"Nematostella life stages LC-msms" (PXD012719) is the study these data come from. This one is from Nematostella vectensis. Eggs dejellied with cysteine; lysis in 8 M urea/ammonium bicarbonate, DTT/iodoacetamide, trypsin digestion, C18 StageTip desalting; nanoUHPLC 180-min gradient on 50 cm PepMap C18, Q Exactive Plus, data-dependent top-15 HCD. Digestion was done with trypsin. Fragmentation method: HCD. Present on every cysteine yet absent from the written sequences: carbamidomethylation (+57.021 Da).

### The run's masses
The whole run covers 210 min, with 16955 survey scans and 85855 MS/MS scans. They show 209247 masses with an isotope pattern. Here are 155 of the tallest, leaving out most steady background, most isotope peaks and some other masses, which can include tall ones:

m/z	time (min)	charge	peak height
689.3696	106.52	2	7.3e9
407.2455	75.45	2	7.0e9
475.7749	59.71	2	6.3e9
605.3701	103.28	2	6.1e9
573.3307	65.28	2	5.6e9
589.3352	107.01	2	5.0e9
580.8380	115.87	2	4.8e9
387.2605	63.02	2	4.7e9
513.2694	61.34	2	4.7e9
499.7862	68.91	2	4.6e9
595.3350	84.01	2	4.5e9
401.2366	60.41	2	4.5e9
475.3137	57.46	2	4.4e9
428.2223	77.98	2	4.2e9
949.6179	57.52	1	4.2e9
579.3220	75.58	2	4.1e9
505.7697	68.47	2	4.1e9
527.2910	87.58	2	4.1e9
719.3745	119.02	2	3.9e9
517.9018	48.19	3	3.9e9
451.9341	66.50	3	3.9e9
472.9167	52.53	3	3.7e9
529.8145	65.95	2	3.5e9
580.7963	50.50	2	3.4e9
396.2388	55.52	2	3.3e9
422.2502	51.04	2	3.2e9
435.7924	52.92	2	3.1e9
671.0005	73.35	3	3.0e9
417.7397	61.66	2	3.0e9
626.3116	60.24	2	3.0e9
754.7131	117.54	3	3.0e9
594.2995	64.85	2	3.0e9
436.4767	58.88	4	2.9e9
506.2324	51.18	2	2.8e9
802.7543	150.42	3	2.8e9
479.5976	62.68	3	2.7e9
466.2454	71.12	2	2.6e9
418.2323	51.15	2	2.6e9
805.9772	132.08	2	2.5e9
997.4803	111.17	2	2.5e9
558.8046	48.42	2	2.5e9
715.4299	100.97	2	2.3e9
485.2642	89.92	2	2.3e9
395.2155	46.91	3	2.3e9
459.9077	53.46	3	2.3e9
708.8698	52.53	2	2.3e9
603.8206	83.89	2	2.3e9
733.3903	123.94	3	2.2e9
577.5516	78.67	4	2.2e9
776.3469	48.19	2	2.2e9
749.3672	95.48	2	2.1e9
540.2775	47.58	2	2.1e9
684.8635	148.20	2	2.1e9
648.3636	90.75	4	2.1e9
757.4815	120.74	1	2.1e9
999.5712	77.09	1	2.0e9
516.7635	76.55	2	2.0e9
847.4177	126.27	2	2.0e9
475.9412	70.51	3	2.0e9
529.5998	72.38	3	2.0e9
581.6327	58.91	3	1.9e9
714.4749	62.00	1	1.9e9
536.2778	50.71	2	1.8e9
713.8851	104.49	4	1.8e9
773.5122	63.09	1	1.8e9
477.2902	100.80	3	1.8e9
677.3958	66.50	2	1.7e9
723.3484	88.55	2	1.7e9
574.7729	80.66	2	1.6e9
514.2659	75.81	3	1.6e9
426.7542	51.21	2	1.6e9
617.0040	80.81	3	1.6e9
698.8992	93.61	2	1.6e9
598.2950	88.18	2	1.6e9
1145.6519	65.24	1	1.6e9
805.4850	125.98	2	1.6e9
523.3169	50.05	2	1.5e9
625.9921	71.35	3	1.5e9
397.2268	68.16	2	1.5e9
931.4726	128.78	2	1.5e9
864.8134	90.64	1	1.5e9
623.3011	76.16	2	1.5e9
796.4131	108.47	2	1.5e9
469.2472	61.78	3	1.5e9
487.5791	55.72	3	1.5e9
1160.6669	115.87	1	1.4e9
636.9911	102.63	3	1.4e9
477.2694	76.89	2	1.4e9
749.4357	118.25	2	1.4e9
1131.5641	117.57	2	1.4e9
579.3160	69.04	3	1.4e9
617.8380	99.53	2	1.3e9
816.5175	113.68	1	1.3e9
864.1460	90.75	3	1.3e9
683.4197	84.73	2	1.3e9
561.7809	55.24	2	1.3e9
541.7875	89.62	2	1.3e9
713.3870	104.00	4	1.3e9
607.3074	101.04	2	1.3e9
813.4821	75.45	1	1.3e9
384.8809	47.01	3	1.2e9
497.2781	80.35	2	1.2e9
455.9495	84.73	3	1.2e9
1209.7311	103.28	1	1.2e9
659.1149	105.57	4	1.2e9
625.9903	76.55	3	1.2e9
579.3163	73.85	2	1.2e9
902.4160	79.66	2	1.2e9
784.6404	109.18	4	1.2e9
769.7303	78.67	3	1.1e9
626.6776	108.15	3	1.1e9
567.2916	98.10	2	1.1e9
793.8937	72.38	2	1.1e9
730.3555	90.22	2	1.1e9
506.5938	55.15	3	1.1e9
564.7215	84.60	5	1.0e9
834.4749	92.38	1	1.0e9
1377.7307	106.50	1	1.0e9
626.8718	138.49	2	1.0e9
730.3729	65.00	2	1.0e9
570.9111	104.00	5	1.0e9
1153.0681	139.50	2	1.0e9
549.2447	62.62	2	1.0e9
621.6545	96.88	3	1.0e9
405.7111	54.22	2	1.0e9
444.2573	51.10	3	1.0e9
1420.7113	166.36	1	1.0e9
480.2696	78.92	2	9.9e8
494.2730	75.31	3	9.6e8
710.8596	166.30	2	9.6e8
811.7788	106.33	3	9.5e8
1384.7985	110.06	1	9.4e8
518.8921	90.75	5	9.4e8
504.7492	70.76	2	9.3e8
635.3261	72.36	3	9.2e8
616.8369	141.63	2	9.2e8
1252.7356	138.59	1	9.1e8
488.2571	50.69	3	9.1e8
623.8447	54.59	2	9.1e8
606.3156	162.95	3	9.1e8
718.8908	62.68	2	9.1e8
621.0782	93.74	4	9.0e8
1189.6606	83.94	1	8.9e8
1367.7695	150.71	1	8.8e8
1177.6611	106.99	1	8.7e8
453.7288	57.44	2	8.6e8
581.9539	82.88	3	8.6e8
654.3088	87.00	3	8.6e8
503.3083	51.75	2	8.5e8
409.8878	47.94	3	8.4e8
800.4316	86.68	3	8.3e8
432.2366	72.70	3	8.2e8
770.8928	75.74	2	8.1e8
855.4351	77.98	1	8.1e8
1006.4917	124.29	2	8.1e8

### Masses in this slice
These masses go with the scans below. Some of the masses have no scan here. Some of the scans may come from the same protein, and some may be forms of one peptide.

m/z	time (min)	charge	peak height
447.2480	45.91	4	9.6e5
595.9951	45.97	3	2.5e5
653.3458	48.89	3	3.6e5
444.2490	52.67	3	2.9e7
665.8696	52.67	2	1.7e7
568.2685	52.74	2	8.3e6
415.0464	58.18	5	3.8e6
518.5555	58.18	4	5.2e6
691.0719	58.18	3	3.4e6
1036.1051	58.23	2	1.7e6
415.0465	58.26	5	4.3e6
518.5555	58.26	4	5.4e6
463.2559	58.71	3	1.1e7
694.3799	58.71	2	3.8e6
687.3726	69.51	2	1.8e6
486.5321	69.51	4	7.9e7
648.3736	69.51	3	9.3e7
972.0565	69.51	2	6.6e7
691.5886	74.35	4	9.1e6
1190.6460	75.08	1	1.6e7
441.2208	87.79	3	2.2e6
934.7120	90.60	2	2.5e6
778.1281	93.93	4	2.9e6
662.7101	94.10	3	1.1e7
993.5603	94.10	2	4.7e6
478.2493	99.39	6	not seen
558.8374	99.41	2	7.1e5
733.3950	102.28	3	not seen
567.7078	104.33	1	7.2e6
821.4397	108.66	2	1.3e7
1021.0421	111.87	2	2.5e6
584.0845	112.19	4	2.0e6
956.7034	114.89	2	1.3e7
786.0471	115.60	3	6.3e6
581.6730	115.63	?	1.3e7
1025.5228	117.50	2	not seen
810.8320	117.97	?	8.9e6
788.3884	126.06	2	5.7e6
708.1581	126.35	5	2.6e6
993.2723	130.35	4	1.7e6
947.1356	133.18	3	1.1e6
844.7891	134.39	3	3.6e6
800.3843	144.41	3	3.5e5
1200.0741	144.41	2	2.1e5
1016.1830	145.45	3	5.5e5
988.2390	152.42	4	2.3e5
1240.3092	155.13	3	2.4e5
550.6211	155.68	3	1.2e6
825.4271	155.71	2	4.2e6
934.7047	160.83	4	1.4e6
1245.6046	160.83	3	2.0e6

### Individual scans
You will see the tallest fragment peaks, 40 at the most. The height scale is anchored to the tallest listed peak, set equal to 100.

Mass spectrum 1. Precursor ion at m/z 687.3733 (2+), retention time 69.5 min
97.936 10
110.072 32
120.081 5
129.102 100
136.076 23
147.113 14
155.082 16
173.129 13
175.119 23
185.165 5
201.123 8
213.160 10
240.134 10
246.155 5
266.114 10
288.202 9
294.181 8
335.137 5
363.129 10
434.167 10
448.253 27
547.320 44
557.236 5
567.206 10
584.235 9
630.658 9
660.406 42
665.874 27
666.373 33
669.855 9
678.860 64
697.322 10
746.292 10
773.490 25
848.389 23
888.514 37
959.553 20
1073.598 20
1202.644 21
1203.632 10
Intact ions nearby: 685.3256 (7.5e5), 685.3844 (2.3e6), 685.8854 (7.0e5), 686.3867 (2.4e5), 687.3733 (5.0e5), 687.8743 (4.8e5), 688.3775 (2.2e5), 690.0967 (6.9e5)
Proposed peptide: (carb)-KENADLIVTATR - more likely than not, 80% / K(carb)ENADLIVTATR - less likely, 5%
Source protein: UspA domain-containing protein (NEMVEDRAFT_v1g242153, A7S1A8)
Explained peaks for the first candidate:
* 175.12 = y_1
* 448.25 = y_4
* 547.32 = y_5
* 660.41 = y_6
* 773.49 = y_7
* 888.51 = y_8
* 959.55 = y_9
* 1073.60 = y_10
* 1202.64 = y_11
* 584.24 = b_5-NH3
* 697.32 = b_6-NH3
* 678.86 = parent-NH3²⁺
* 173.13 = internal-VT-CO
* 185.17 = internal-IV-CO
* 201.12 = internal-VT
* 213.16 = internal-IV

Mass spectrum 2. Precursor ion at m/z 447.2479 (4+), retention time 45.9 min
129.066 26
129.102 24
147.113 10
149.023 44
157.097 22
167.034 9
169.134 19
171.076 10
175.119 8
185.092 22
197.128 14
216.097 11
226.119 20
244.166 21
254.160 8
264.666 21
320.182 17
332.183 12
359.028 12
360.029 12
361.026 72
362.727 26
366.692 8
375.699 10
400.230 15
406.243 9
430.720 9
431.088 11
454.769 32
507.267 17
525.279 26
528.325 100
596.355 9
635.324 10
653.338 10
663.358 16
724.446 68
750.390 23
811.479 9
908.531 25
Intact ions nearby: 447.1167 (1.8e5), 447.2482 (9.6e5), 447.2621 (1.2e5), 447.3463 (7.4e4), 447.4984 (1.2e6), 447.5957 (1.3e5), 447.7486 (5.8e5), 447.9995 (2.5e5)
Proposed peptide: GASPRPSPQPSPVPQRK - almost certain, 99%
Source protein: UspA domain-containing protein (NEMVEDRAFT_v1g242153, A7S1A8)
Explained peaks:
* 147.11 = y_1
* 528.33 = y_4
* 264.67 = y_4²⁺
* 724.45 = y_6
* 362.73 = y_6²⁺
* 811.48 = y_7
* 406.24 = y_7²⁺
* 908.53 = y_8
* 454.77 = y_8²⁺
* 129.07 = b_2
* 216.10 = b_3
* 653.34 = b_7
* 750.39 = b_8
* 375.70 = b_8²⁺
* 129.10 = y_1-H2O
* 635.32 = b_7-H2O
* 366.69 = b_8-H2O²⁺
* 430.72 = b_9-H2O²⁺
* 157.10 = internal-SP-CO
* 169.13 = internal-PV-CO
* 185.09 = internal-SP
* 197.13 = internal-PV
* 226.12 = internal-PQ
* 254.16 = internal-PR
* 663.36 = internal-PRPSPQ

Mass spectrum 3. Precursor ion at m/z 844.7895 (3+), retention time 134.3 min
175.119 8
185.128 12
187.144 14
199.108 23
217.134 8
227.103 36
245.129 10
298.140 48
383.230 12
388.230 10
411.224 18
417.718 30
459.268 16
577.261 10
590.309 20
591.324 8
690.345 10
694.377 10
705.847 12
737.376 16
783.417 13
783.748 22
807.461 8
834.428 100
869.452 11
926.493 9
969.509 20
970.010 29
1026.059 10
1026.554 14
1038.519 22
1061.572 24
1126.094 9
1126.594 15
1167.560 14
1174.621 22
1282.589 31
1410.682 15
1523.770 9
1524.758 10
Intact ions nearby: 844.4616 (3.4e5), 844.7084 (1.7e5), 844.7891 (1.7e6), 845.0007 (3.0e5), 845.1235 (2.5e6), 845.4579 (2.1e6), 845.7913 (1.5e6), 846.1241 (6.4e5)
Proposed peptide: IAPEALSLTILKDEGFPFMAGGVR - almost certain, 99%
Source protein: B30.2/SPRY domain-containing protein (NEMVEDRAFT_v1g130825, A7ST89)
Explained peaks:
* 175.12 = y_1
* 388.23 = y_4
* 459.27 = y_5
* 590.31 = y_6
* 737.38 = y_7
* 834.43 = y_8
* 417.72 = y_8²⁺
* 1038.52 = y_10
* 1167.56 = y_11
* 1282.59 = y_12
* 1410.68 = y_13
* 705.85 = y_13²⁺
* 1523.77 = y_14
* 869.45 = y_16²⁺
* 969.51 = y_18²⁺
* 1026.06 = y_19²⁺
* 1061.57 = y_20²⁺
* 1126.09 = y_21²⁺
* 1174.62 = y_22²⁺
* 783.42 = y_22³⁺
* 185.13 = b_2
* 411.22 = b_4
* 383.23 = a_4
* 199.11 = internal-PE-CO
* 217.13 = internal-FP-CO
* 227.10 = internal-PE
* 245.13 = internal-FP
* 298.14 = internal-APE
* 783.75 = y_22³⁺+i
* 970.01 = y_18²⁺+i
* 1026.55 = y_19²⁺+i
* 1126.59 = y_21²⁺+i

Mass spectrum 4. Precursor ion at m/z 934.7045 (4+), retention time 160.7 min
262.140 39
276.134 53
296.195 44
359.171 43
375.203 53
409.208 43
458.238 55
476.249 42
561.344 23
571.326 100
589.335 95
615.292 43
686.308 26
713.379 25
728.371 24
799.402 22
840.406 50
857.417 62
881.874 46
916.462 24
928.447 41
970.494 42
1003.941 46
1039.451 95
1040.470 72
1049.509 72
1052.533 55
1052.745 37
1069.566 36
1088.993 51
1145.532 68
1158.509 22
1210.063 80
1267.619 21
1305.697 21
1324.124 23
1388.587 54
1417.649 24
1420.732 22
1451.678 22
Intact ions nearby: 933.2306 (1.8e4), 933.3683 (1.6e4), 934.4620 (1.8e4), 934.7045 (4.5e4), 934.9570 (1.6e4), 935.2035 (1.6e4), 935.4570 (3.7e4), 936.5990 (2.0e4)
Proposed peptide: VFQTLPFAGQNLELVAMLMDKTEDDELNYFDK isolated at M+1 - highly likely, 95%
Source protein: Cystatin domain-containing protein (NEMVEDRAFT_v1g188037, A7SC06)
Explained peaks:
* 262.14 = y_2
* 409.21 = y_3
* 686.31 = y_5
* 799.40 = y_6
* 928.45 = y_7
* 1158.51 = y_9
* 1388.59 = y_11
* 881.87 = y_14²⁺
* 1003.94 = y_16²⁺
* 1039.45 = y_17²⁺
* 1088.99 = y_18²⁺
* 1145.53 = y_19²⁺
* 1210.06 = y_20²⁺
* 1451.68 = y_25²⁺
* 1049.51 = y_27³⁺
* 375.20 = b_3
* 476.25 = b_4
* 589.34 = b_5
* 458.24 = b_4-H2O
* 571.33 = b_5-H2O
* 561.34 = a_5
* 276.13 = internal-FQ
* 615.29 = internal-PFAGQN

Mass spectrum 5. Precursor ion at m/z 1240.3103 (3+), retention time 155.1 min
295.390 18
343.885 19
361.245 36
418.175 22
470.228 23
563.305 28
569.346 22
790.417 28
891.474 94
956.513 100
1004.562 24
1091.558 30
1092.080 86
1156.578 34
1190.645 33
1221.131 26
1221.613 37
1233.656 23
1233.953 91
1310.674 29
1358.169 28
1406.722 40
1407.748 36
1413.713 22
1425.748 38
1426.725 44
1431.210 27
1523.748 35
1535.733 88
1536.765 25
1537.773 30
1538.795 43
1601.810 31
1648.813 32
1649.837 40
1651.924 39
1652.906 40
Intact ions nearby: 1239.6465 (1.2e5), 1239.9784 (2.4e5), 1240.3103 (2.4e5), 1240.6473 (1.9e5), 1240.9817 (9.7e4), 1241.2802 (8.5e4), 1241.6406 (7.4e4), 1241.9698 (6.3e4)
Proposed peptide: RWLLLCNPGLSDLICEKIEESWITNLSDLTK isolated at M+2 - highly likely, 90%
Source protein: Alpha-1,4 glucan phosphorylase (NEMVEDRAFT_v1g246875, A7SR65)
Explained peaks:
* 361.25 = y_3
* 563.31 = y_5
* 790.42 = y_7
* 891.47 = y_8
* 1004.56 = y_9
* 1190.65 = y_10
* 1406.72 = y_12
* 1535.73 = y_13
* 1648.81 = y_14
* 569.35 = b_4
* 956.51 = b_7
* 1425.75 = b_12
* 1538.80 = b_13
* 1651.92 = b_14
* 1091.56 = b_18²⁺
* 1413.71 = b_23²⁺
* 1407.75 = b_12-H2O
* 1233.66 = parent-H2O³⁺
* 1233.95 = parent-NH3³⁺
* 418.18 = internal-CEK

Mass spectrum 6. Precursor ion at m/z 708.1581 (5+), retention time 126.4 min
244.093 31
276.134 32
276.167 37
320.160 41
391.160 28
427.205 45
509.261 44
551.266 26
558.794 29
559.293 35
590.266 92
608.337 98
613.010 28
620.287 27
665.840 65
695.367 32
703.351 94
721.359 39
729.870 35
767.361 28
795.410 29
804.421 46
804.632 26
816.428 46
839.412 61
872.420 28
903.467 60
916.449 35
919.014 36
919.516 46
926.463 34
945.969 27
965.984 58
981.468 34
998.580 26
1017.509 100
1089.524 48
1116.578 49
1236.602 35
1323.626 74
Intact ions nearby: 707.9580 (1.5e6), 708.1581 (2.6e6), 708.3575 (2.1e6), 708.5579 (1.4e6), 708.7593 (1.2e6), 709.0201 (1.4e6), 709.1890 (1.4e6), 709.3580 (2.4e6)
Proposed peptide: ALDQIRDNYFSPKEPGVFQDVVNSLLYHDR isolated at M+1 - almost certain, 99%
Source protein: Alpha-1,4 glucan phosphorylase (NEMVEDRAFT_v1g246875, A7SR65)
Explained peaks:
* 427.21 = y_3
* 590.27 = y_4
* 703.35 = y_5
* 816.43 = y_6
* 903.47 = y_7
* 1017.51 = y_8
* 509.26 = y_8²⁺
* 1116.58 = y_9
* 558.79 = y_9²⁺
* 665.84 = y_11²⁺
* 729.87 = y_12²⁺
* 926.46 = b_8
* 1089.52 = b_9
* 1236.60 = b_10
* 1323.63 = b_11
* 839.41 = b_14²⁺
* 916.45 = b_16²⁺
* 965.98 = b_17²⁺
* 721.36 = y_12-NH3²⁺
* 244.09 = internal-DQ
* 276.13 = internal-FQ
* 391.16 = internal-FQD
* 608.34 = internal-PKEPGV
* 559.29 = y_9²⁺+i

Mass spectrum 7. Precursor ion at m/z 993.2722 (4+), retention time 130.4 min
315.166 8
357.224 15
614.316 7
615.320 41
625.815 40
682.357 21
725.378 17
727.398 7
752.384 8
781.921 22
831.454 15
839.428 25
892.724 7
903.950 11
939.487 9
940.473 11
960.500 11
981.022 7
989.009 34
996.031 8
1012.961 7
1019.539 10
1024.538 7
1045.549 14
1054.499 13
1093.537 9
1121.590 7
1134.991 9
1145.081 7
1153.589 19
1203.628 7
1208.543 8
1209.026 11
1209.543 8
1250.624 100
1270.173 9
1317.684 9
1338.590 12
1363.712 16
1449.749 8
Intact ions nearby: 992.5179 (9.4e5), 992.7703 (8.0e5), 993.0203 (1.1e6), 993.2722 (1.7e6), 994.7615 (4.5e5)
Proposed peptide: SLRPAGPPGWTTLDLVSELGLESNIIPVNTSHPGATNR isolated at M+3 - highly likely, 90%
Source protein: Protoporphyrinogen oxidase (NEMVEDRAFT_v1g207217, A7S5R2)
Explained peaks:
* 615.32 = y_6
* 752.38 = y_7
* 940.47 = y_9
* 1054.50 = y_10
* 1153.59 = y_11
* 1250.62 = y_12
* 625.82 = y_12²⁺
* 1363.71 = y_13
* 682.36 = y_13²⁺
* 903.95 = y_17²⁺
* 960.50 = y_18²⁺
* 989.01 = y_19²⁺
* 1045.55 = y_20²⁺
* 357.22 = b_3
* 1019.54 = b_10
* 1449.75 = b_14
* 725.38 = b_14²⁺
* 781.92 = b_15²⁺
* 831.45 = b_16²⁺
* 939.49 = b_18²⁺
* 996.03 = b_19²⁺
* 1024.54 = b_20²⁺
* 1145.08 = y_22-NH3²⁺
* 1203.63 = b_12-H2O
* 1317.68 = b_13-NH3
* 315.17 = internal-SNI

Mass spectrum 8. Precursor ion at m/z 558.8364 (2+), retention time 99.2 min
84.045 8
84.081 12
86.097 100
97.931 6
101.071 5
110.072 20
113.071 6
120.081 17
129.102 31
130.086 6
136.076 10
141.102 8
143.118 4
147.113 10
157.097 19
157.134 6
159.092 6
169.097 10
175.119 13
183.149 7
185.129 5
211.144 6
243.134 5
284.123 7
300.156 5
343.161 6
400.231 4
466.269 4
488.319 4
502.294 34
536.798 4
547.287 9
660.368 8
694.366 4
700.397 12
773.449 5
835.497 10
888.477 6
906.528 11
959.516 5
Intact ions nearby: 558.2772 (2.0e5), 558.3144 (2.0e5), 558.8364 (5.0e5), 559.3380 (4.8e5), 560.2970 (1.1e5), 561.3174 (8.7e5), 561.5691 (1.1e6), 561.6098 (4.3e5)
Proposed peptide: IPADIVFTIK - highly likely, 90%
Source protein: J domain-containing protein (NEMVEDRAFT_v1g180478, A7RPE1)
Explained peaks:
* 147.11 = y_1
* 835.50 = y_7
* 906.53 = y_8
* 502.29 = y_9²⁺
* 211.14 = b_2
* 129.10 = y_1-H2O
* 130.09 = y_1-NH3
* 183.15 = a_2
* 141.10 = internal-PA-CO
* 169.10 = internal-PA
* 284.12 = internal-PAD
* 300.16 = internal-ADI
* 84.08 = imm K-NH3
* 86.10 = imm L/I
* 120.08 = imm F

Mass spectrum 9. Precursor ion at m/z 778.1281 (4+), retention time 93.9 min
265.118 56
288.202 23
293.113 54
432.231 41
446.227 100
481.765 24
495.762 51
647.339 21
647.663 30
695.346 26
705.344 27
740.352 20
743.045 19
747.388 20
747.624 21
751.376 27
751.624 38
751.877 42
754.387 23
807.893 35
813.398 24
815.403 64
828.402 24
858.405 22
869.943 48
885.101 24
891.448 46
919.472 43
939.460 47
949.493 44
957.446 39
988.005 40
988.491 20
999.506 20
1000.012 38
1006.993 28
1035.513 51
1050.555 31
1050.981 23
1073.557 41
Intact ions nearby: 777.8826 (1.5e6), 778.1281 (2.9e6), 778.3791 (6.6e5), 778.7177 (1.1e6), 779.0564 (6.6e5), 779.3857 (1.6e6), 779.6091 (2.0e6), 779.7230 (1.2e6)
Proposed peptide: YEYGIFKQEIDDKGNQVEHPDEWLR isolated at M+1 - more likely than not, 70%
Source protein: Alpha-1,4 glucan phosphorylase (NEMVEDRAFT_v1g246875, A7SR65), if the peptide is right
Explained peaks:
* 288.20 = y_2
* 815.40 = y_6
* 740.35 = y_12²⁺
* 828.40 = y_20³⁺
* 885.10 = y_22³⁺
* 939.46 = y_23³⁺
* 293.11 = b_2
* 265.12 = a_2

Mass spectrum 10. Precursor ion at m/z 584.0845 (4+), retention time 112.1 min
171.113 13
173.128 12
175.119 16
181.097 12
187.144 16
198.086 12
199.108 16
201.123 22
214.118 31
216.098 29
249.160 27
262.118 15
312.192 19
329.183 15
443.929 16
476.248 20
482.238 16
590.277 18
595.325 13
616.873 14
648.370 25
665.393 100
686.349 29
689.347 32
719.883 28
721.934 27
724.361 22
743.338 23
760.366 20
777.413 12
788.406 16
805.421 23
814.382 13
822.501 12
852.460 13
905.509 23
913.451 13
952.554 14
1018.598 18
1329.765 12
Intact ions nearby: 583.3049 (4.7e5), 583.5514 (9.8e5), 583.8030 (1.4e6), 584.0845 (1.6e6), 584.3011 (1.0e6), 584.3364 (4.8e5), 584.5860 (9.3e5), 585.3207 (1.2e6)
Proposed peptide: QSLFSQSLLPTILKEPFKEK - almost certain, 99%
Source protein: Protoporphyrinogen oxidase (NEMVEDRAFT_v1g207217, A7S5R2)
Explained peaks:
* 648.37 = y_5
* 777.41 = y_6
* 905.51 = y_7
* 1018.60 = y_8
* 1329.77 = y_11
* 665.39 = y_11²⁺
* 443.93 = y_11³⁺
* 721.93 = y_12²⁺
* 216.10 = b_2
* 329.18 = b_3
* 476.25 = b_4
* 198.09 = b_2-H2O
* 760.37 = b_7-H2O
* 171.11 = internal-PT-CO
* 173.13 = internal-SL-CO
* 181.10 = internal-PT-H2O
* 199.11 = internal-PT
* 201.12 = internal-SL
* 312.19 = internal-LPT

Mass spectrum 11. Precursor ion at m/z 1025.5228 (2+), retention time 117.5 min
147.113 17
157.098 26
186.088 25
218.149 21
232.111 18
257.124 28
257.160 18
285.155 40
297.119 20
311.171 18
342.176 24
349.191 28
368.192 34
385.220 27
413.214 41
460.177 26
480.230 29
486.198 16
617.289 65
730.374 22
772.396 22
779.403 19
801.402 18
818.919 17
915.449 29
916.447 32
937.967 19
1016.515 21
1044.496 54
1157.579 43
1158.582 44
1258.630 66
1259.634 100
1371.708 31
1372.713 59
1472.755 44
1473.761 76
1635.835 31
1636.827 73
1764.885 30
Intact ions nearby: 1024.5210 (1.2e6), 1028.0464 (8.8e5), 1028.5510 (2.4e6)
Proposed peptide: not identified

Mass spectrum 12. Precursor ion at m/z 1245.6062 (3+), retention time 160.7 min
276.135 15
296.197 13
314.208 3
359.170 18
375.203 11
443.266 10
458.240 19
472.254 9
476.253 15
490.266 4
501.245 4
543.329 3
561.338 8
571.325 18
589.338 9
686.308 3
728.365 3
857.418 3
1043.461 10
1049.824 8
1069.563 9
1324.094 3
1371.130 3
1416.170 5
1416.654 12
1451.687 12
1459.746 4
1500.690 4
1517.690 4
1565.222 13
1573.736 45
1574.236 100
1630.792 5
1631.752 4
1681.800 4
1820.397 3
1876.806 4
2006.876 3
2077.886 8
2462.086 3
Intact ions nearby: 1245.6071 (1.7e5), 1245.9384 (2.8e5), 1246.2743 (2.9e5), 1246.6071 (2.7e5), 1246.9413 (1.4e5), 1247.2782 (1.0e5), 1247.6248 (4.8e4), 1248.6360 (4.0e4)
Proposed peptide: VFQTLPFAGQNLELVAMLMDKTEDDELNYFDK - highly likely, 90%
Source protein: Cystatin domain-containing protein (NEMVEDRAFT_v1g188037, A7SC06)
Explained peaks:
* 686.31 = y_5
* 1043.46 = y_8
* 2006.88 = y_16
* 2077.89 = y_17
* 1416.17 = y_24²⁺
* 1451.69 = y_25²⁺
* 1573.74 = y_27²⁺
* 375.20 = b_3
* 476.25 = b_4
* 589.34 = b_5
* 1565.22 = y_27-NH3²⁺
* 458.24 = b_4-H2O
* 571.33 = b_5-H2O
* 561.34 = a_5
* 276.14 = internal-FAG
* 490.27 = internal-FQTL
* 501.25 = internal-PFAGQ
* 1574.24 = y_27²⁺+i

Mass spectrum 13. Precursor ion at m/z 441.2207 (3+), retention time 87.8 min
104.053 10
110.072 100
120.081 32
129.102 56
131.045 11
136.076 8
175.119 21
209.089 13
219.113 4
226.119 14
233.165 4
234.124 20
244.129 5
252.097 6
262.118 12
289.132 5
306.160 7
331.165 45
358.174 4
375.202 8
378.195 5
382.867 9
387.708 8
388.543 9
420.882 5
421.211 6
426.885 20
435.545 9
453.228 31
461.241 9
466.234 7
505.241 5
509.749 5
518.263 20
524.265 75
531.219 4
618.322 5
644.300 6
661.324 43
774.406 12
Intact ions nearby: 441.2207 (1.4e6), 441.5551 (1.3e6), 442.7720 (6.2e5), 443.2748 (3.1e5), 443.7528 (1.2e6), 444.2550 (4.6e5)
Proposed peptide: DK(carb)NFLHAFMR - about even, 45% / (carb)-DKNFLHAFMR - about even, 40%
Source protein: Alpha-1,4 glucan phosphorylase (NEMVEDRAFT_v1g246875, A7SR65)
Explained peaks for the first candidate:
* 175.12 = y_1
* 306.16 = y_2
* 453.23 = y_3
* 524.27 = y_4
* 774.41 = y_6
* 387.71 = y_6²⁺
* 461.24 = y_7²⁺
* 518.26 = y_8²⁺
* 661.32 = b_5
* 331.17 = b_5²⁺
* 289.13 = y_2-NH3
* 509.75 = y_8-NH3²⁺
* 531.22 = b_4-NH3
* 644.30 = b_5-NH3
* 435.55 = parent-NH3³⁺
* 219.11 = internal-AF
* 234.12 = internal-NF-CO
* 262.12 = internal-NF
* 375.20 = internal-NFL
* 104.05 = imm M
* 110.07 = imm H
* 120.08 = imm F

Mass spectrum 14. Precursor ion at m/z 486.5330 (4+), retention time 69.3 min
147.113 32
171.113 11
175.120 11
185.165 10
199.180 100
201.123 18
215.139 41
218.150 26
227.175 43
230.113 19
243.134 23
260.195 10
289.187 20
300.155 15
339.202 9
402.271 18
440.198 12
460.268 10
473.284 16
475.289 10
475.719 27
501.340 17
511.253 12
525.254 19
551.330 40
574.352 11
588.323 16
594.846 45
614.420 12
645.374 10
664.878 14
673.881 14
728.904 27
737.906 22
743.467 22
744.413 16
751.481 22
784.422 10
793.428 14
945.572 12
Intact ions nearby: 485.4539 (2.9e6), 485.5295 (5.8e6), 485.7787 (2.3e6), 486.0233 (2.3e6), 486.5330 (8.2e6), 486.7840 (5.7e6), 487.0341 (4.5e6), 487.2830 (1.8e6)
Proposed peptide: ILLEGAGTSGVGHHIVLAAK - almost certain, 99%
Source protein: UspA domain-containing protein (NEMVEDRAFT_v1g242153, A7S1A8)
Explained peaks:
* 147.11 = y_1
* 218.15 = y_2
* 289.19 = y_3
* 402.27 = y_4
* 501.34 = y_5
* 614.42 = y_6
* 751.48 = y_7
* 473.28 = y_9²⁺
* 551.33 = y_11²⁺
* 594.85 = y_12²⁺
* 645.37 = y_13²⁺
* 673.88 = y_14²⁺
* 737.91 = y_16²⁺
* 227.18 = b_2
* 201.12 = y_2-NH3
* 664.88 = y_14-H2O²⁺
* 728.90 = y_16-H2O²⁺
* 793.43 = y_17-H2O²⁺
* 199.18 = a_2
* 215.14 = internal-LE-CO
* 230.11 = internal-AGT
* 243.13 = internal-LE
* 300.16 = internal-LEG

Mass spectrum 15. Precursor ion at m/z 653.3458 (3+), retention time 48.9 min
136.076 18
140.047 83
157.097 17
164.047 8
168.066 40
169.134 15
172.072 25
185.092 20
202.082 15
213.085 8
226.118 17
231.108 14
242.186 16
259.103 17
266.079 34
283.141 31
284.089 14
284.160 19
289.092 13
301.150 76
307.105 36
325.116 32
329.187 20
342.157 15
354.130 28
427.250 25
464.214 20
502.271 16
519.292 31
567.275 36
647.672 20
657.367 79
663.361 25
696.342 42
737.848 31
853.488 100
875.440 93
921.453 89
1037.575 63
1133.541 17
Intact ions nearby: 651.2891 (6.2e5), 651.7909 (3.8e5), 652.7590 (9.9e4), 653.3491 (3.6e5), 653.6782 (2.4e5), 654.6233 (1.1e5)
Proposed peptide: (carb)-GASPRPSPQPSPVPQRKE - about even, 40%
Source protein: UspA domain-containing protein (NEMVEDRAFT_v1g242153, A7S1A8), if the peptide is right
Explained peaks:
* 657.37 = y_5
* 329.19 = y_5²⁺
* 853.49 = y_7
* 427.25 = y_7²⁺
* 1037.58 = y_9
* 519.29 = y_9²⁺
* 172.07 = b_2
* 259.10 = b_3
* 696.34 = b_7
* 921.45 = b_9
* 231.11 = a_3
* 647.67 = parent-NH3³⁺
* 284.16 = internal-SPV
* 663.36 = internal-PRPSPQ

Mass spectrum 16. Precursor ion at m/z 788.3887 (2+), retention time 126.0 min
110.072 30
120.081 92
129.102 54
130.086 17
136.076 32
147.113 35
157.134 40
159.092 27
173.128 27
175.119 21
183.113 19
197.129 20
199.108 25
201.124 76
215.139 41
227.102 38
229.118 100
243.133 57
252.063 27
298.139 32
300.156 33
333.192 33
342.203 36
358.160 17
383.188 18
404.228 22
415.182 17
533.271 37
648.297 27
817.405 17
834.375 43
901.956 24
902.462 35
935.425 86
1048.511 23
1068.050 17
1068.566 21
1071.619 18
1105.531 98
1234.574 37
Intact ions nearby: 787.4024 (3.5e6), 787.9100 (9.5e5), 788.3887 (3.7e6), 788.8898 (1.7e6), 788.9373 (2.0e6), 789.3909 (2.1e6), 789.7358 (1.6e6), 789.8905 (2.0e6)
Proposed peptide: LDLEGLTWDEAWK - almost certain, 99%
Source protein: Alpha-1,4 glucan phosphorylase (NEMVEDRAFT_v1g246875, A7SR65)
Explained peaks:
* 147.11 = y_1
* 333.19 = y_2
* 404.23 = y_3
* 533.27 = y_4
* 648.30 = y_5
* 834.38 = y_6
* 935.43 = y_7
* 1048.51 = y_8
* 1105.53 = y_9
* 1234.57 = y_10
* 229.12 = b_2
* 342.20 = b_3
* 129.10 = y_1-H2O
* 130.09 = y_1-NH3
* 201.12 = a_2
* 197.13 = internal-LT-H2O
* 215.14 = internal-LT
* 243.13 = internal-LE
* 300.16 = internal-LEG
* 358.16 = internal-DLE
* 415.18 = internal-DLEG
* 159.09 = imm W

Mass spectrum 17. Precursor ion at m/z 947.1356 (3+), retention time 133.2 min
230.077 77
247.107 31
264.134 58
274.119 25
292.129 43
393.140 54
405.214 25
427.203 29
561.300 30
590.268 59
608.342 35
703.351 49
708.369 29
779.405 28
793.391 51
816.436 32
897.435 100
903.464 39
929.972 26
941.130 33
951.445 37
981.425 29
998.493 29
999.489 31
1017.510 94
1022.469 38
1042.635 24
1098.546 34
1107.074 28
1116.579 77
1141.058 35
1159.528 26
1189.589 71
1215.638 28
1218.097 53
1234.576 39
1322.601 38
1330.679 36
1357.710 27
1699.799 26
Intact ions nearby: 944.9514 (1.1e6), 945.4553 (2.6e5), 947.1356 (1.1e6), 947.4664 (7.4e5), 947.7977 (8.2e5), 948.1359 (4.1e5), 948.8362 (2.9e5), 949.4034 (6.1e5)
Proposed peptide: DNYFSPKEPGVFQDVVNSLLYHDR - highly likely, 90%
Source protein: Alpha-1,4 glucan phosphorylase (NEMVEDRAFT_v1g246875, A7SR65)
Explained peaks:
* 427.20 = y_3
* 590.27 = y_4
* 703.35 = y_5
* 816.44 = y_6
* 903.46 = y_7
* 1017.51 = y_8
* 1116.58 = y_9
* 1215.64 = y_10
* 1330.68 = y_11
* 929.97 = y_16²⁺
* 1107.07 = y_19²⁺
* 230.08 = b_2
* 393.14 = b_3
* 981.43 = b_8
* 1234.58 = b_11
* 999.49 = y_8-H2O
* 1098.55 = y_19-NH3²⁺
* 941.13 = parent-H2O³⁺
* 608.34 = internal-PKEPGV

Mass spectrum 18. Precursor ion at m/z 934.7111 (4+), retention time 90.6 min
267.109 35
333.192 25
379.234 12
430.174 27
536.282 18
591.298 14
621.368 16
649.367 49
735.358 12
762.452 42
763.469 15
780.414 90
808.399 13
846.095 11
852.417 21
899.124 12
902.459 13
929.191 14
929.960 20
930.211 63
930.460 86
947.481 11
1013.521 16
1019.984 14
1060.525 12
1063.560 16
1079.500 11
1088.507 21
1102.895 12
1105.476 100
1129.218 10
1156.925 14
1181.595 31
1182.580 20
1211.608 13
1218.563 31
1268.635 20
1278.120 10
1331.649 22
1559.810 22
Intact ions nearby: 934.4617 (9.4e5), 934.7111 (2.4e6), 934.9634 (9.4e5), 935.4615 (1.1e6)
Proposed peptide: EHYKEGDEIVICHVSELHPPALPHALATEEWK isolated at M+1 - highly likely, 90%
Source protein: UspA domain-containing protein (NEMVEDRAFT_v1g242153, A7S1A8)
Explained peaks:
* 333.19 = y_2
* 947.48 = y_8
* 1181.60 = y_10
* 591.30 = y_10²⁺
* 1559.81 = y_14
* 780.41 = y_14²⁺
* 1013.52 = y_18²⁺
* 1211.61 = y_21²⁺
* 1156.93 = y_30³⁺
* 267.11 = b_2
* 430.17 = b_3
* 1019.98 = b_17²⁺
* 1088.51 = b_18²⁺
* 930.46 = y_8-NH3
* 1079.50 = b_18-H2O²⁺
* 1268.64 = b_22-H2O²⁺
* 929.96 = parent-H2O⁴⁺
* 930.21 = parent-NH3⁴⁺
* 379.23 = internal-PPAL

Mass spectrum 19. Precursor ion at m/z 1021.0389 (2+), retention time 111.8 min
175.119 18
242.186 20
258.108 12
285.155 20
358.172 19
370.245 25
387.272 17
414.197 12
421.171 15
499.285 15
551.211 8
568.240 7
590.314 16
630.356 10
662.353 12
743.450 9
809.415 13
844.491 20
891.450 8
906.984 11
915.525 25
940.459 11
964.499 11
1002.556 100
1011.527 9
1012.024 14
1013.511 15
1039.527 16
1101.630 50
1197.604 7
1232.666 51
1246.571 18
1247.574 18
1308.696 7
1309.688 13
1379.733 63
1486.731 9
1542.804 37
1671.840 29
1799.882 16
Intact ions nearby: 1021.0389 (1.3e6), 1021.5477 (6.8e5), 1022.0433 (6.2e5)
Proposed peptide: LKQEYFMVSATLQDIVR - almost certain, 99%
Source protein: Alpha-1,4 glucan phosphorylase (NEMVEDRAFT_v1g246875, A7SR65)
Explained peaks:
* 175.12 = y_1
* 387.27 = y_3
* 630.36 = y_5
* 844.49 = y_7
* 915.53 = y_8
* 1002.56 = y_9
* 1101.63 = y_10
* 1232.67 = y_11
* 1379.73 = y_12
* 1542.80 = y_13
* 1671.84 = y_14
* 964.50 = y_16²⁺
* 242.19 = b_2
* 370.25 = b_3
* 499.29 = b_4
* 662.35 = b_5
* 809.42 = b_6
* 940.46 = b_7
* 1039.53 = b_8
* 1197.60 = b_10
* 891.45 = y_15-H2O²⁺
* 1011.53 = a_8
* 258.11 = internal-QE
* 421.17 = internal-QEY
* 568.24 = internal-QEYF

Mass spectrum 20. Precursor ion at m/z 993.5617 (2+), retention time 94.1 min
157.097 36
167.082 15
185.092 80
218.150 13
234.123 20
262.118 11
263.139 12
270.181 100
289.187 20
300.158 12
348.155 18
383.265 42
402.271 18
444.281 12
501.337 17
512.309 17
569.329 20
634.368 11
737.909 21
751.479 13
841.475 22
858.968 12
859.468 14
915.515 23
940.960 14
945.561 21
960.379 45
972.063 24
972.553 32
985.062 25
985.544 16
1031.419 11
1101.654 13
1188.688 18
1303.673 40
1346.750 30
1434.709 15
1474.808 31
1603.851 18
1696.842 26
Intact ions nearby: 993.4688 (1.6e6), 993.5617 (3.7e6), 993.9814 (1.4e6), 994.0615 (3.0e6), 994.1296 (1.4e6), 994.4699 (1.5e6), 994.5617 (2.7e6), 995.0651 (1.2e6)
Relative to scan 14, the neutral mass is about 43.01 Da heavier. Recurring here: scan 14's y_2, y_3, y_4, y_5, y_7 and y_16²⁺. Moved by the same mass: scan 14's b_2 to 270.18.
Proposed peptide: (carb)-ILLEGAGTSGVGHHIVLAAK - highly likely, 90%
Source protein: UspA domain-containing protein (NEMVEDRAFT_v1g242153, A7S1A8)
Explained peaks:
* 218.15 = y_2
* 289.19 = y_3
* 402.27 = y_4
* 501.34 = y_5
* 751.48 = y_7
* 945.56 = y_9
* 1101.65 = y_11
* 1188.69 = y_12
* 1346.75 = y_14
* 1474.81 = y_16
* 737.91 = y_16²⁺
* 1603.85 = y_17
* 858.97 = y_18²⁺
* 915.52 = y_19²⁺
* 157.10 = b_1
* 270.18 = b_2
* 383.27 = b_3
* 512.31 = b_4
* 569.33 = b_5
* 300.16 = internal-LEG
* 859.47 = y_18²⁺+i

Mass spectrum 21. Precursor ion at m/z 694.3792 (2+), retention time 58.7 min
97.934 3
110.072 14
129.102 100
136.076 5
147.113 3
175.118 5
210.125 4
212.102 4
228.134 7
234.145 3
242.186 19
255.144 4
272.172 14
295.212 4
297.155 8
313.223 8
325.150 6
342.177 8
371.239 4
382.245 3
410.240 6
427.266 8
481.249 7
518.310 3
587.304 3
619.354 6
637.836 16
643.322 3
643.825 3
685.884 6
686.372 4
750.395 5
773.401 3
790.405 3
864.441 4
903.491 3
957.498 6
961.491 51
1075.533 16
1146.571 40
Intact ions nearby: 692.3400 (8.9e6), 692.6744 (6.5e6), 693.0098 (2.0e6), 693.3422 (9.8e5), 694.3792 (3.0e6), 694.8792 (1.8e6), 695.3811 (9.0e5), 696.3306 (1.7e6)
Proposed peptide: LKANPNMTFVPR - almost certain, 99%
Source protein: Alpha-1,4 glucan phosphorylase (NEMVEDRAFT_v1g246875, A7SR65)
Explained peaks:
* 175.12 = y_1
* 272.17 = y_2
* 371.24 = y_3
* 518.31 = y_4
* 619.35 = y_5
* 750.40 = y_6
* 864.44 = y_7
* 961.49 = y_8
* 481.25 = y_8²⁺
* 1075.53 = y_9
* 1146.57 = y_10
* 637.84 = y_11²⁺
* 242.19 = b_2
* 313.22 = b_3
* 427.27 = b_4
* 255.14 = y_2-NH3
* 295.21 = b_3-H2O
* 410.24 = b_4-NH3
* 212.10 = internal-NP

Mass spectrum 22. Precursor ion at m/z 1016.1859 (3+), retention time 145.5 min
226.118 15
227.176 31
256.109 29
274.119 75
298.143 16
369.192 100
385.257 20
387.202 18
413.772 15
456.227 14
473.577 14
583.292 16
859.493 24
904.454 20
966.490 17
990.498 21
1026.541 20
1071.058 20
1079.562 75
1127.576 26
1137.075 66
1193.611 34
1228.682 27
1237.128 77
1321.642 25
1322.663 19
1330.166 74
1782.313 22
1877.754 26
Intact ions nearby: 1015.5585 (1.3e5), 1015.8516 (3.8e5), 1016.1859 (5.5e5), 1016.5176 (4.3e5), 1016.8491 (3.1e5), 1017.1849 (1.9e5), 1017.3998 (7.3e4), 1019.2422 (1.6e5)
Proposed peptide: WSIWSLDGGLQTFADKLHNSLNQMGVK isolated at M+1 - highly likely, 90%
Source protein: Protoporphyrinogen oxidase (NEMVEDRAFT_v1g207217, A7S5R2)
Explained peaks:
* 990.50 = y_9
* 1127.58 = y_10
* 1079.56 = y_20²⁺
* 1137.08 = y_21²⁺
* 1193.61 = y_22²⁺
* 1237.13 = y_23²⁺
* 1330.17 = y_24²⁺
* 274.12 = b_2
* 387.20 = b_3
* 1071.06 = y_20-NH3²⁺
* 1321.64 = y_24-NH3²⁺
* 256.11 = b_2-H2O
* 369.19 = b_3-H2O

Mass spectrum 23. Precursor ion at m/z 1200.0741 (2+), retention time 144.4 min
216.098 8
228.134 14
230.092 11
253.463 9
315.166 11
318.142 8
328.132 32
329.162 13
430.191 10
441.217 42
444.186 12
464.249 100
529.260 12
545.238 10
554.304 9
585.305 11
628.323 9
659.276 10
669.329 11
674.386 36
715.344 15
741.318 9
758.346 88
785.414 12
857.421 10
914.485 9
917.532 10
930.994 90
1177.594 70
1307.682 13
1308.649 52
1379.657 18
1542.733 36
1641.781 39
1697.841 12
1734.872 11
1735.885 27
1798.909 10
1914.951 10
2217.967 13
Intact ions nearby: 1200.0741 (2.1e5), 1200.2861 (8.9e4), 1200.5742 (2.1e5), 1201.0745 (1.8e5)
Proposed peptide: (carb)-WVDTNVVYAMPYDQPIPGYK - highly likely, 90%
Source protein: Alpha-1,4 glucan phosphorylase (NEMVEDRAFT_v1g246875, A7SR65)
Explained peaks:
* 464.25 = y_4
* 674.39 = y_6
* 1177.59 = y_10
* 1308.65 = y_11
* 1379.66 = y_12
* 1542.73 = y_13
* 1641.78 = y_14
* 230.09 = b_1
* 329.16 = b_2
* 444.19 = b_3
* 545.24 = b_4
* 659.28 = b_5
* 758.35 = b_6
* 857.42 = b_7
* 785.41 = y_7-NH3
* 741.32 = b_6-NH3
* 216.10 = internal-TN
* 315.17 = internal-TNV
* 318.14 = internal-PGY
* 430.19 = internal-VDTN

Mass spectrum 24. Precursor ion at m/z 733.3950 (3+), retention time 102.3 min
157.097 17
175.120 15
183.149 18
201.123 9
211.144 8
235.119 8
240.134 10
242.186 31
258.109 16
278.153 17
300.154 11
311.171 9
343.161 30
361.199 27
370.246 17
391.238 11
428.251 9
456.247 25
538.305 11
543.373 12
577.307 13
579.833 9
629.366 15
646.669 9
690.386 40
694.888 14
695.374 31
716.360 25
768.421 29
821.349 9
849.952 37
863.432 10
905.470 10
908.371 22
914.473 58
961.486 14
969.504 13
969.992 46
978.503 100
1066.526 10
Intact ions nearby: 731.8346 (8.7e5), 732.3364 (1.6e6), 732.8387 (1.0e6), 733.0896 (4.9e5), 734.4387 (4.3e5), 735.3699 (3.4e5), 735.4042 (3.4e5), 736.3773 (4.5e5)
Proposed peptide: LKQEYFMVSATLQDIVRR isolated at M+1 - almost certain, 99%
Source protein: Alpha-1,4 glucan phosphorylase (NEMVEDRAFT_v1g246875, A7SR65)
Explained peaks:
* 175.12 = y_1
* 543.37 = y_4
* 579.83 = y_10²⁺
* 629.37 = y_11²⁺
* 694.89 = y_12²⁺
* 768.42 = y_13²⁺
* 849.95 = y_14²⁺
* 914.47 = y_15²⁺
* 978.50 = y_16²⁺
* 695.37 = y_17³⁺
* 242.19 = b_2
* 370.25 = b_3
* 905.47 = y_15-H2O²⁺
* 969.50 = y_16-H2O²⁺
* 969.99 = y_16-NH3²⁺
* 258.11 = internal-QE
* 456.25 = internal-QDIV

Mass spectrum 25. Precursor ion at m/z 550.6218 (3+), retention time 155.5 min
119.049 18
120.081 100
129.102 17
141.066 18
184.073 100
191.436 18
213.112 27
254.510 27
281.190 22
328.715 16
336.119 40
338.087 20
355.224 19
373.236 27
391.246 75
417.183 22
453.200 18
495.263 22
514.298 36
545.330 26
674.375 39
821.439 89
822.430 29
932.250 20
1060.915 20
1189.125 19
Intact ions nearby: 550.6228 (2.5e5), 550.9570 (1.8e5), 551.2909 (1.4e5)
Proposed peptide: ADMVIEAVFEDLGIK - highly likely, 90%
Source protein: Enoyl-CoA hydratase (NEMVEDRAFT_v1g195800, A7T5A3)
Explained peaks:
* 545.33 = y_5
* 674.38 = y_6
* 821.44 = y_7
* 417.18 = b_4
* 129.10 = y_1-H2O
* 120.08 = imm F

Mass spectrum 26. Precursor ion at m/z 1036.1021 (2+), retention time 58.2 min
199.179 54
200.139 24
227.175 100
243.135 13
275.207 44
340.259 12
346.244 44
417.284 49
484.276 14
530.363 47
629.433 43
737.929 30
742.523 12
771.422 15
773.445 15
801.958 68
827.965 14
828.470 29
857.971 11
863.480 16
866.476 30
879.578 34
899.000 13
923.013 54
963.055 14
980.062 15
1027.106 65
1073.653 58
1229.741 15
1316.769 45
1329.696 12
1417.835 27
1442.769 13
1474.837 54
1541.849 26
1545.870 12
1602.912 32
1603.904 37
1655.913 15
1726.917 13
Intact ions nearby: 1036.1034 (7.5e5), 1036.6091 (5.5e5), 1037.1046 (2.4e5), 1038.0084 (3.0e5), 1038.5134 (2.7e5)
Relative to scan 14, the neutral mass is about 128.09 Da heavier. Shared peaks include scan 14's b_2. Moved by the same mass: scan 14's y_1 to 275.21 (y_2 here), y_2 to 346.24 (y_3 here), y_3 to 417.28 (y_4 here), y_4 to 530.36 (y_5 here), y_5 to 629.43 (y_6 here).
Proposed peptide: ILLEGAGTSGVGHHIVLAAKK - almost certain, 99%
Source protein: UspA domain-containing protein (NEMVEDRAFT_v1g242153, A7S1A8)
Explained peaks:
* 275.21 = y_2
* 346.24 = y_3
* 417.28 = y_4
* 530.36 = y_5
* 629.43 = y_6
* 742.52 = y_7
* 879.58 = y_8
* 1073.65 = y_10
* 1229.74 = y_12
* 1316.77 = y_13
* 1417.84 = y_14
* 1474.84 = y_15
* 737.93 = y_15²⁺
* 1545.87 = y_16
* 773.45 = y_16²⁺
* 1602.91 = y_17
* 801.96 = y_17²⁺
* 866.48 = y_18²⁺
* 923.01 = y_19²⁺
* 227.18 = b_2
* 340.26 = b_3
* 1329.70 = b_14
* 1442.77 = b_15
* 1541.85 = b_16
* 771.42 = b_16²⁺
* 827.97 = b_17²⁺
* 863.48 = b_18²⁺
* 899.00 = b_19²⁺
* 963.06 = b_20²⁺
* 857.97 = y_18-NH3²⁺
* 199.18 = a_2
* 1027.11 = parent-H2O²⁺
* 200.14 = internal-AK
* 243.14 = internal-LE
* 1603.90 = y_17+i

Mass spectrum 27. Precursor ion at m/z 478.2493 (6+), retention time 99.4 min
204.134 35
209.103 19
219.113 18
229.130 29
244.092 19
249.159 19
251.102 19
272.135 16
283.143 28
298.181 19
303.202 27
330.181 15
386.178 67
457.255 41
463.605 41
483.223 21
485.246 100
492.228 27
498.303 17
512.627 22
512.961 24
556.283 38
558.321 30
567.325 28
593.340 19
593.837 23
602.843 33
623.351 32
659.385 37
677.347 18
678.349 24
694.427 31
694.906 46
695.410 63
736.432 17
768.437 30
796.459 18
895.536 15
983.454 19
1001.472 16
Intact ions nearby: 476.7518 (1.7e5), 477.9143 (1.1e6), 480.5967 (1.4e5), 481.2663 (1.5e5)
Proposed peptide: DRNVATTQDYYFALAHTVKDHLVGK isolated at M+2 - almost certain, 99%
Source protein: Alpha-1,4 glucan phosphorylase (NEMVEDRAFT_v1g246875, A7SR65)
Explained peaks:
* 204.13 = y_2
* 303.20 = y_3
* 895.54 = y_8
* 567.33 = y_10²⁺
* 602.84 = y_11²⁺
* 659.39 = y_12²⁺
* 694.91 = y_13²⁺
* 463.61 = y_13³⁺
* 768.44 = y_14²⁺
* 512.63 = y_14³⁺
* 272.14 = b_2
* 386.18 = b_3
* 485.25 = b_4
* 556.28 = b_5
* 1001.47 = b_9
* 558.32 = y_10-H2O²⁺
* 593.84 = y_11-H2O²⁺
* 983.45 = b_9-H2O
* 492.23 = b_9-H2O²⁺
* 457.26 = a_4
* 209.10 = internal-AH
* 219.11 = internal-FA
* 244.09 = internal-QD
* 512.96 = y_14³⁺+i
* 695.41 = y_13²⁺+i

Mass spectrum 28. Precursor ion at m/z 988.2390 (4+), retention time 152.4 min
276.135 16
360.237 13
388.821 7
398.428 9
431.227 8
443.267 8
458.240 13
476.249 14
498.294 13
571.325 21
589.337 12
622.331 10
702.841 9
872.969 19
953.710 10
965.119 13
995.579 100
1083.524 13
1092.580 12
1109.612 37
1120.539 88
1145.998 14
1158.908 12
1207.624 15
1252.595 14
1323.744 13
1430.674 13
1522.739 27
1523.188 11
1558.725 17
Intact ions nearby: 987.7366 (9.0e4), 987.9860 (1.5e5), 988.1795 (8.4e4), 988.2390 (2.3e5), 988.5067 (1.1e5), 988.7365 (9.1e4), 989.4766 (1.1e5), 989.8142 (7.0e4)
Proposed peptide: VFQTLPFAGQNLELVAMLMDKTEDDELNYFDKGR isolated at M+2 - less likely, 35% / VFQTLPFAGQNLELVAMLMDKTEDDELN(deam)YFDKGR isolated at M+1 - less likely, 20% / VFQTLPFAGQN(deam)LELVAMLMDKTEDDELNYFDKGR isolated at M+1 - less likely, 5%
Source protein: Cystatin domain-containing protein (NEMVEDRAFT_v1g188037, A7SC06), if the peptide is right
Explained peaks for the first candidate:
* 360.24 = y_3
* 622.33 = y_5
* 1522.74 = y_26²⁺
* 1120.54 = y_29³⁺
* 476.25 = b_4
* 589.34 = b_5
* 458.24 = b_4-H2O
* 571.33 = b_5-H2O
* 276.14 = internal-FAG

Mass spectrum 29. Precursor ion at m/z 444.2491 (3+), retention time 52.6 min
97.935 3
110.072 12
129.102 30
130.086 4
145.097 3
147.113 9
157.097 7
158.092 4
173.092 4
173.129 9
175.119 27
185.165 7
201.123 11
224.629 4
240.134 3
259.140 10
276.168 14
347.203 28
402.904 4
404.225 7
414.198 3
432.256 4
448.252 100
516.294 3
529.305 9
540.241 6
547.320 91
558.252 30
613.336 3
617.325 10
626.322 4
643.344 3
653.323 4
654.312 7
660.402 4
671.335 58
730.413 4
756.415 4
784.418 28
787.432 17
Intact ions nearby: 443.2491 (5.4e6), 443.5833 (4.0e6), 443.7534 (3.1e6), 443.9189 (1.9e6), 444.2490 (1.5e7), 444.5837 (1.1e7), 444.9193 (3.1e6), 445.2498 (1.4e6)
Proposed peptide: KENADLIVTATR - almost certain, 99%
Source protein: UspA domain-containing protein (NEMVEDRAFT_v1g242153, A7S1A8)
Explained peaks:
* 175.12 = y_1
* 276.17 = y_2
* 347.20 = y_3
* 448.25 = y_4
* 224.63 = y_4²⁺
* 547.32 = y_5
* 660.40 = y_6
* 558.25 = b_5
* 671.34 = b_6
* 784.42 = b_7
* 158.09 = y_1-NH3
* 259.14 = y_2-NH3
* 529.31 = y_5-H2O
* 240.13 = b_2-H2O
* 540.24 = b_5-H2O
* 653.32 = b_6-H2O
* 654.31 = b_6-NH3
* 643.34 = a_6
* 145.10 = internal-TA-CO
* 173.09 = internal-TA
* 173.13 = internal-VT-CO
* 201.12 = internal-VT
* 414.20 = internal-NADL

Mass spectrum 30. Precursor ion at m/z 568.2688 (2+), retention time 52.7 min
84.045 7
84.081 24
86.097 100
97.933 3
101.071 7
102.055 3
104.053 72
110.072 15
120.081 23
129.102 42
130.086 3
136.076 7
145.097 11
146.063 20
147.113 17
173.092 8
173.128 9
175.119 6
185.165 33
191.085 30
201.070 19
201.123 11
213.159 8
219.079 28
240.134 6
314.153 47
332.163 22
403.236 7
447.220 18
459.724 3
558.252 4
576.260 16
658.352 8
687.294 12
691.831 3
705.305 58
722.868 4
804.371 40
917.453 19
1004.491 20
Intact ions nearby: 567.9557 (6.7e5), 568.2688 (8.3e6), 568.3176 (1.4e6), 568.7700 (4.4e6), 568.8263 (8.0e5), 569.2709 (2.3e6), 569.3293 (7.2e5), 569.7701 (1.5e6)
Proposed peptide: MSLVEEGNEK - almost certain, 99%
Source protein: Alpha-1,4 glucan phosphorylase (NEMVEDRAFT_v1g246875, A7SR65)
Explained peaks:
* 147.11 = y_1
* 447.22 = y_4
* 576.26 = y_5
* 705.31 = y_6
* 804.37 = y_7
* 917.45 = y_8
* 1004.49 = y_9
* 219.08 = b_2
* 332.16 = b_3
* 129.10 = y_1-H2O
* 130.09 = y_1-NH3
* 558.25 = y_5-H2O
* 687.29 = y_6-H2O
* 201.07 = b_2-H2O
* 314.15 = b_3-H2O
* 191.09 = a_2
* 173.13 = internal-SL-CO
* 185.17 = internal-LV-CO
* 201.12 = internal-SL
* 213.16 = internal-LV
* 84.05 = imm E-H2O
* 84.08 = imm K-NH3
* 86.10 = imm L/I
* 102.06 = imm E
* 104.05 = imm M

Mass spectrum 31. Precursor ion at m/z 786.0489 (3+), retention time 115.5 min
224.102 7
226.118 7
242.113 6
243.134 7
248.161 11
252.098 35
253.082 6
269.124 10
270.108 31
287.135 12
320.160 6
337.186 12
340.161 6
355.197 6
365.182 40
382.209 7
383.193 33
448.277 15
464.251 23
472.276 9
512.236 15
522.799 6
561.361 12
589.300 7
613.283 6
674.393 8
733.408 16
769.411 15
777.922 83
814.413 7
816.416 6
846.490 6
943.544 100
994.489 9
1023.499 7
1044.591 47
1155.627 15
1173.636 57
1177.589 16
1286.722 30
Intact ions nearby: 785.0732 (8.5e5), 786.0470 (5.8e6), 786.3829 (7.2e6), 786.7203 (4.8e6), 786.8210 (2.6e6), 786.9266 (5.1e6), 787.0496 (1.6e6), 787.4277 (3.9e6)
Against scan 23, the neutral mass is about 43.01 Da lighter. The peaks in common include scan 23's y_4, y_6 and y_10. Shifted by that mass: scan 23's b_7 to 814.41.
Proposed peptide: WVDTNVVYAMPYDQPIPGYK - about even, 60%
Source protein: Alpha-1,4 glucan phosphorylase (NEMVEDRAFT_v1g246875, A7SR65), if the peptide is right
Explained peaks:
* 464.25 = y_4
* 674.39 = y_6
* 1177.59 = y_10
* 589.30 = y_10²⁺
* 814.41 = b_7

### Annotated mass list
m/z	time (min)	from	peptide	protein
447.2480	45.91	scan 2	GASPRPSPQPSPVPQRK	UspA domain-containing protein (A7S1A8)
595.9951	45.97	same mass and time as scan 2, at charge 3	GASPRPSPQPSPVPQRK	UspA domain-containing protein (A7S1A8)
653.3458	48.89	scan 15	(carb)-GASPRPSPQPSPVPQRKE (only a guess)	UspA domain-containing protein (A7S1A8), if the peptide is right
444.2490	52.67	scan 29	KENADLIVTATR	UspA domain-containing protein (A7S1A8)
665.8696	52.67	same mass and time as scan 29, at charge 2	KENADLIVTATR	UspA domain-containing protein (A7S1A8)
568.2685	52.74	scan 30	MSLVEEGNEK	Alpha-1,4 glucan phosphorylase (A7SR65)
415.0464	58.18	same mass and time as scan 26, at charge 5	ILLEGAGTSGVGHHIVLAAKK	UspA domain-containing protein (A7S1A8)
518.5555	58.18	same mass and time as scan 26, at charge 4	ILLEGAGTSGVGHHIVLAAKK	UspA domain-containing protein (A7S1A8)
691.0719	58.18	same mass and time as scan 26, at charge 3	ILLEGAGTSGVGHHIVLAAKK	UspA domain-containing protein (A7S1A8)
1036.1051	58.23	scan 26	ILLEGAGTSGVGHHIVLAAKK	UspA domain-containing protein (A7S1A8)
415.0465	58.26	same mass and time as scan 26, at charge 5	ILLEGAGTSGVGHHIVLAAKK	UspA domain-containing protein (A7S1A8)
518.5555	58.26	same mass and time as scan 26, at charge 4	ILLEGAGTSGVGHHIVLAAKK	UspA domain-containing protein (A7S1A8)
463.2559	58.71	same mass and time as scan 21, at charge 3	LKANPNMTFVPR	Alpha-1,4 glucan phosphorylase (A7SR65)
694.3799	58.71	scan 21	LKANPNMTFVPR	Alpha-1,4 glucan phosphorylase (A7SR65)
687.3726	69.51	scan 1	(carb)-KENADLIVTATR (site uncertain)	UspA domain-containing protein (A7S1A8)
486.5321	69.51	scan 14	ILLEGAGTSGVGHHIVLAAK	UspA domain-containing protein (A7S1A8)
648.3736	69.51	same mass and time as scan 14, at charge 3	ILLEGAGTSGVGHHIVLAAK	UspA domain-containing protein (A7S1A8)
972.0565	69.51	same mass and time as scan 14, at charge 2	ILLEGAGTSGVGHHIVLAAK	UspA domain-containing protein (A7S1A8)
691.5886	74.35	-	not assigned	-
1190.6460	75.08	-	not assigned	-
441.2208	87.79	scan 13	DK(carb)NFLHAFMR (site uncertain)	Alpha-1,4 glucan phosphorylase (A7SR65)
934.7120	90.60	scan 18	EHYKEGDEIVICHVSELHPPALPHALATEEWK isolated at M+1	UspA domain-containing protein (A7S1A8)
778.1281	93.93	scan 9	YEYGIFKQEIDDKGNQVEHPDEWLR isolated at M+1 (uncertain)	Alpha-1,4 glucan phosphorylase (A7SR65), if the peptide is right
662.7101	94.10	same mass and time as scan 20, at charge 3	(carb)-ILLEGAGTSGVGHHIVLAAK	UspA domain-containing protein (A7S1A8)
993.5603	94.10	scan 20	(carb)-ILLEGAGTSGVGHHIVLAAK	UspA domain-containing protein (A7S1A8)
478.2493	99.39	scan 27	DRNVATTQDYYFALAHTVKDHLVGK isolated at M+2	Alpha-1,4 glucan phosphorylase (A7SR65)
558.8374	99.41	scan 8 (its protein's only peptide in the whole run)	IPADIVFTIK	J domain-containing protein (A7RPE1) (rests on one peptide)
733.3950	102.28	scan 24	LKQEYFMVSATLQDIVRR isolated at M+1	Alpha-1,4 glucan phosphorylase (A7SR65)
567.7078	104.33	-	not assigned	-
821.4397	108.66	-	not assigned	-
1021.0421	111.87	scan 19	LKQEYFMVSATLQDIVR	Alpha-1,4 glucan phosphorylase (A7SR65)
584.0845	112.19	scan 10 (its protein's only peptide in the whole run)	QSLFSQSLLPTILKEPFKEK	Protoporphyrinogen oxidase (A7S5R2) (rests on one peptide)
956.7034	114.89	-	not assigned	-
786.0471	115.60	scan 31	WVDTNVVYAMPYDQPIPGYK (uncertain)	Alpha-1,4 glucan phosphorylase (A7SR65), if the peptide is right
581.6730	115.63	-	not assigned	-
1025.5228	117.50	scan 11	not assigned	-
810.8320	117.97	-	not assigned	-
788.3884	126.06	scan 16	LDLEGLTWDEAWK	Alpha-1,4 glucan phosphorylase (A7SR65)
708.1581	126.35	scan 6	ALDQIRDNYFSPKEPGVFQDVVNSLLYHDR isolated at M+1	Alpha-1,4 glucan phosphorylase (A7SR65)
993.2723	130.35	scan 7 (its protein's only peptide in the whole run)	SLRPAGPPGWTTLDLVSELGLESNIIPVNTSHPGATNR isolated at M+3	Protoporphyrinogen oxidase (A7S5R2) (rests on one peptide)
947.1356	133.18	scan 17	DNYFSPKEPGVFQDVVNSLLYHDR	Alpha-1,4 glucan phosphorylase (A7SR65)
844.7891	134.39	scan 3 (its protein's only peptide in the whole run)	IAPEALSLTILKDEGFPFMAGGVR	B30.2/SPRY domain-containing protein (A7ST89) (rests on one peptide)
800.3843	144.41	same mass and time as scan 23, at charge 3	(carb)-WVDTNVVYAMPYDQPIPGYK	Alpha-1,4 glucan phosphorylase (A7SR65)
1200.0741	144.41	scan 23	(carb)-WVDTNVVYAMPYDQPIPGYK	Alpha-1,4 glucan phosphorylase (A7SR65)
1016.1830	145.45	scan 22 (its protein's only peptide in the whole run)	WSIWSLDGGLQTFADKLHNSLNQMGVK isolated at M+1	Protoporphyrinogen oxidase (A7S5R2) (rests on one peptide)
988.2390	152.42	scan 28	VFQTLPFAGQNLELVAMLMDKTEDDELNYFDKGR isolated at M+2 (only a guess)	Cystatin domain-containing protein (A7SC06), if the peptide is right
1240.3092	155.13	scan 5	RWLLLCNPGLSDLICEKIEESWITNLSDLTK isolated at M+2	Alpha-1,4 glucan phosphorylase (A7SR65)
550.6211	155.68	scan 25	ADMVIEAVFEDLGIK	Enoyl-CoA hydratase (A7T5A3)
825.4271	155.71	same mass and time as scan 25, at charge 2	ADMVIEAVFEDLGIK	Enoyl-CoA hydratase (A7T5A3)
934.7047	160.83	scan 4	VFQTLPFAGQNLELVAMLMDKTEDDELNYFDK isolated at M+1	Cystatin domain-containing protein (A7SC06)
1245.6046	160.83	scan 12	VFQTLPFAGQNLELVAMLMDKTEDDELNYFDK	Cystatin domain-containing protein (A7SC06)

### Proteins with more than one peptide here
- Scans 1, 2, 14, 18, 20, 26 and 29: 5 peptides of UspA domain-containing protein (NEMVEDRAFT_v1g242153, A7S1A8). These scans cover residues 30-61, 91-122 and 154-170 of its 171 residues. Scan 15 may belong here too.
- Scans 5, 6, 13, 16, 17, 19, 21, 23, 24, 27 and 30: 11 peptides of Alpha-1,4 glucan phosphorylase (NEMVEDRAFT_v1g246875, A7SR65). These scans cover residues 44-68, 220-239, 298-315, 359-371, 433-442, 477-507, 514-523, 542-553 and 693-722 of its 796 residues. Scans 9 and 31 may belong here too.
- Scans 7, 10 and 22: 3 peptides of Protoporphyrinogen oxidase (NEMVEDRAFT_v1g207217, A7S5R2). These scans cover residues 67-104, 126-145 and 233-259 of its 496 residues.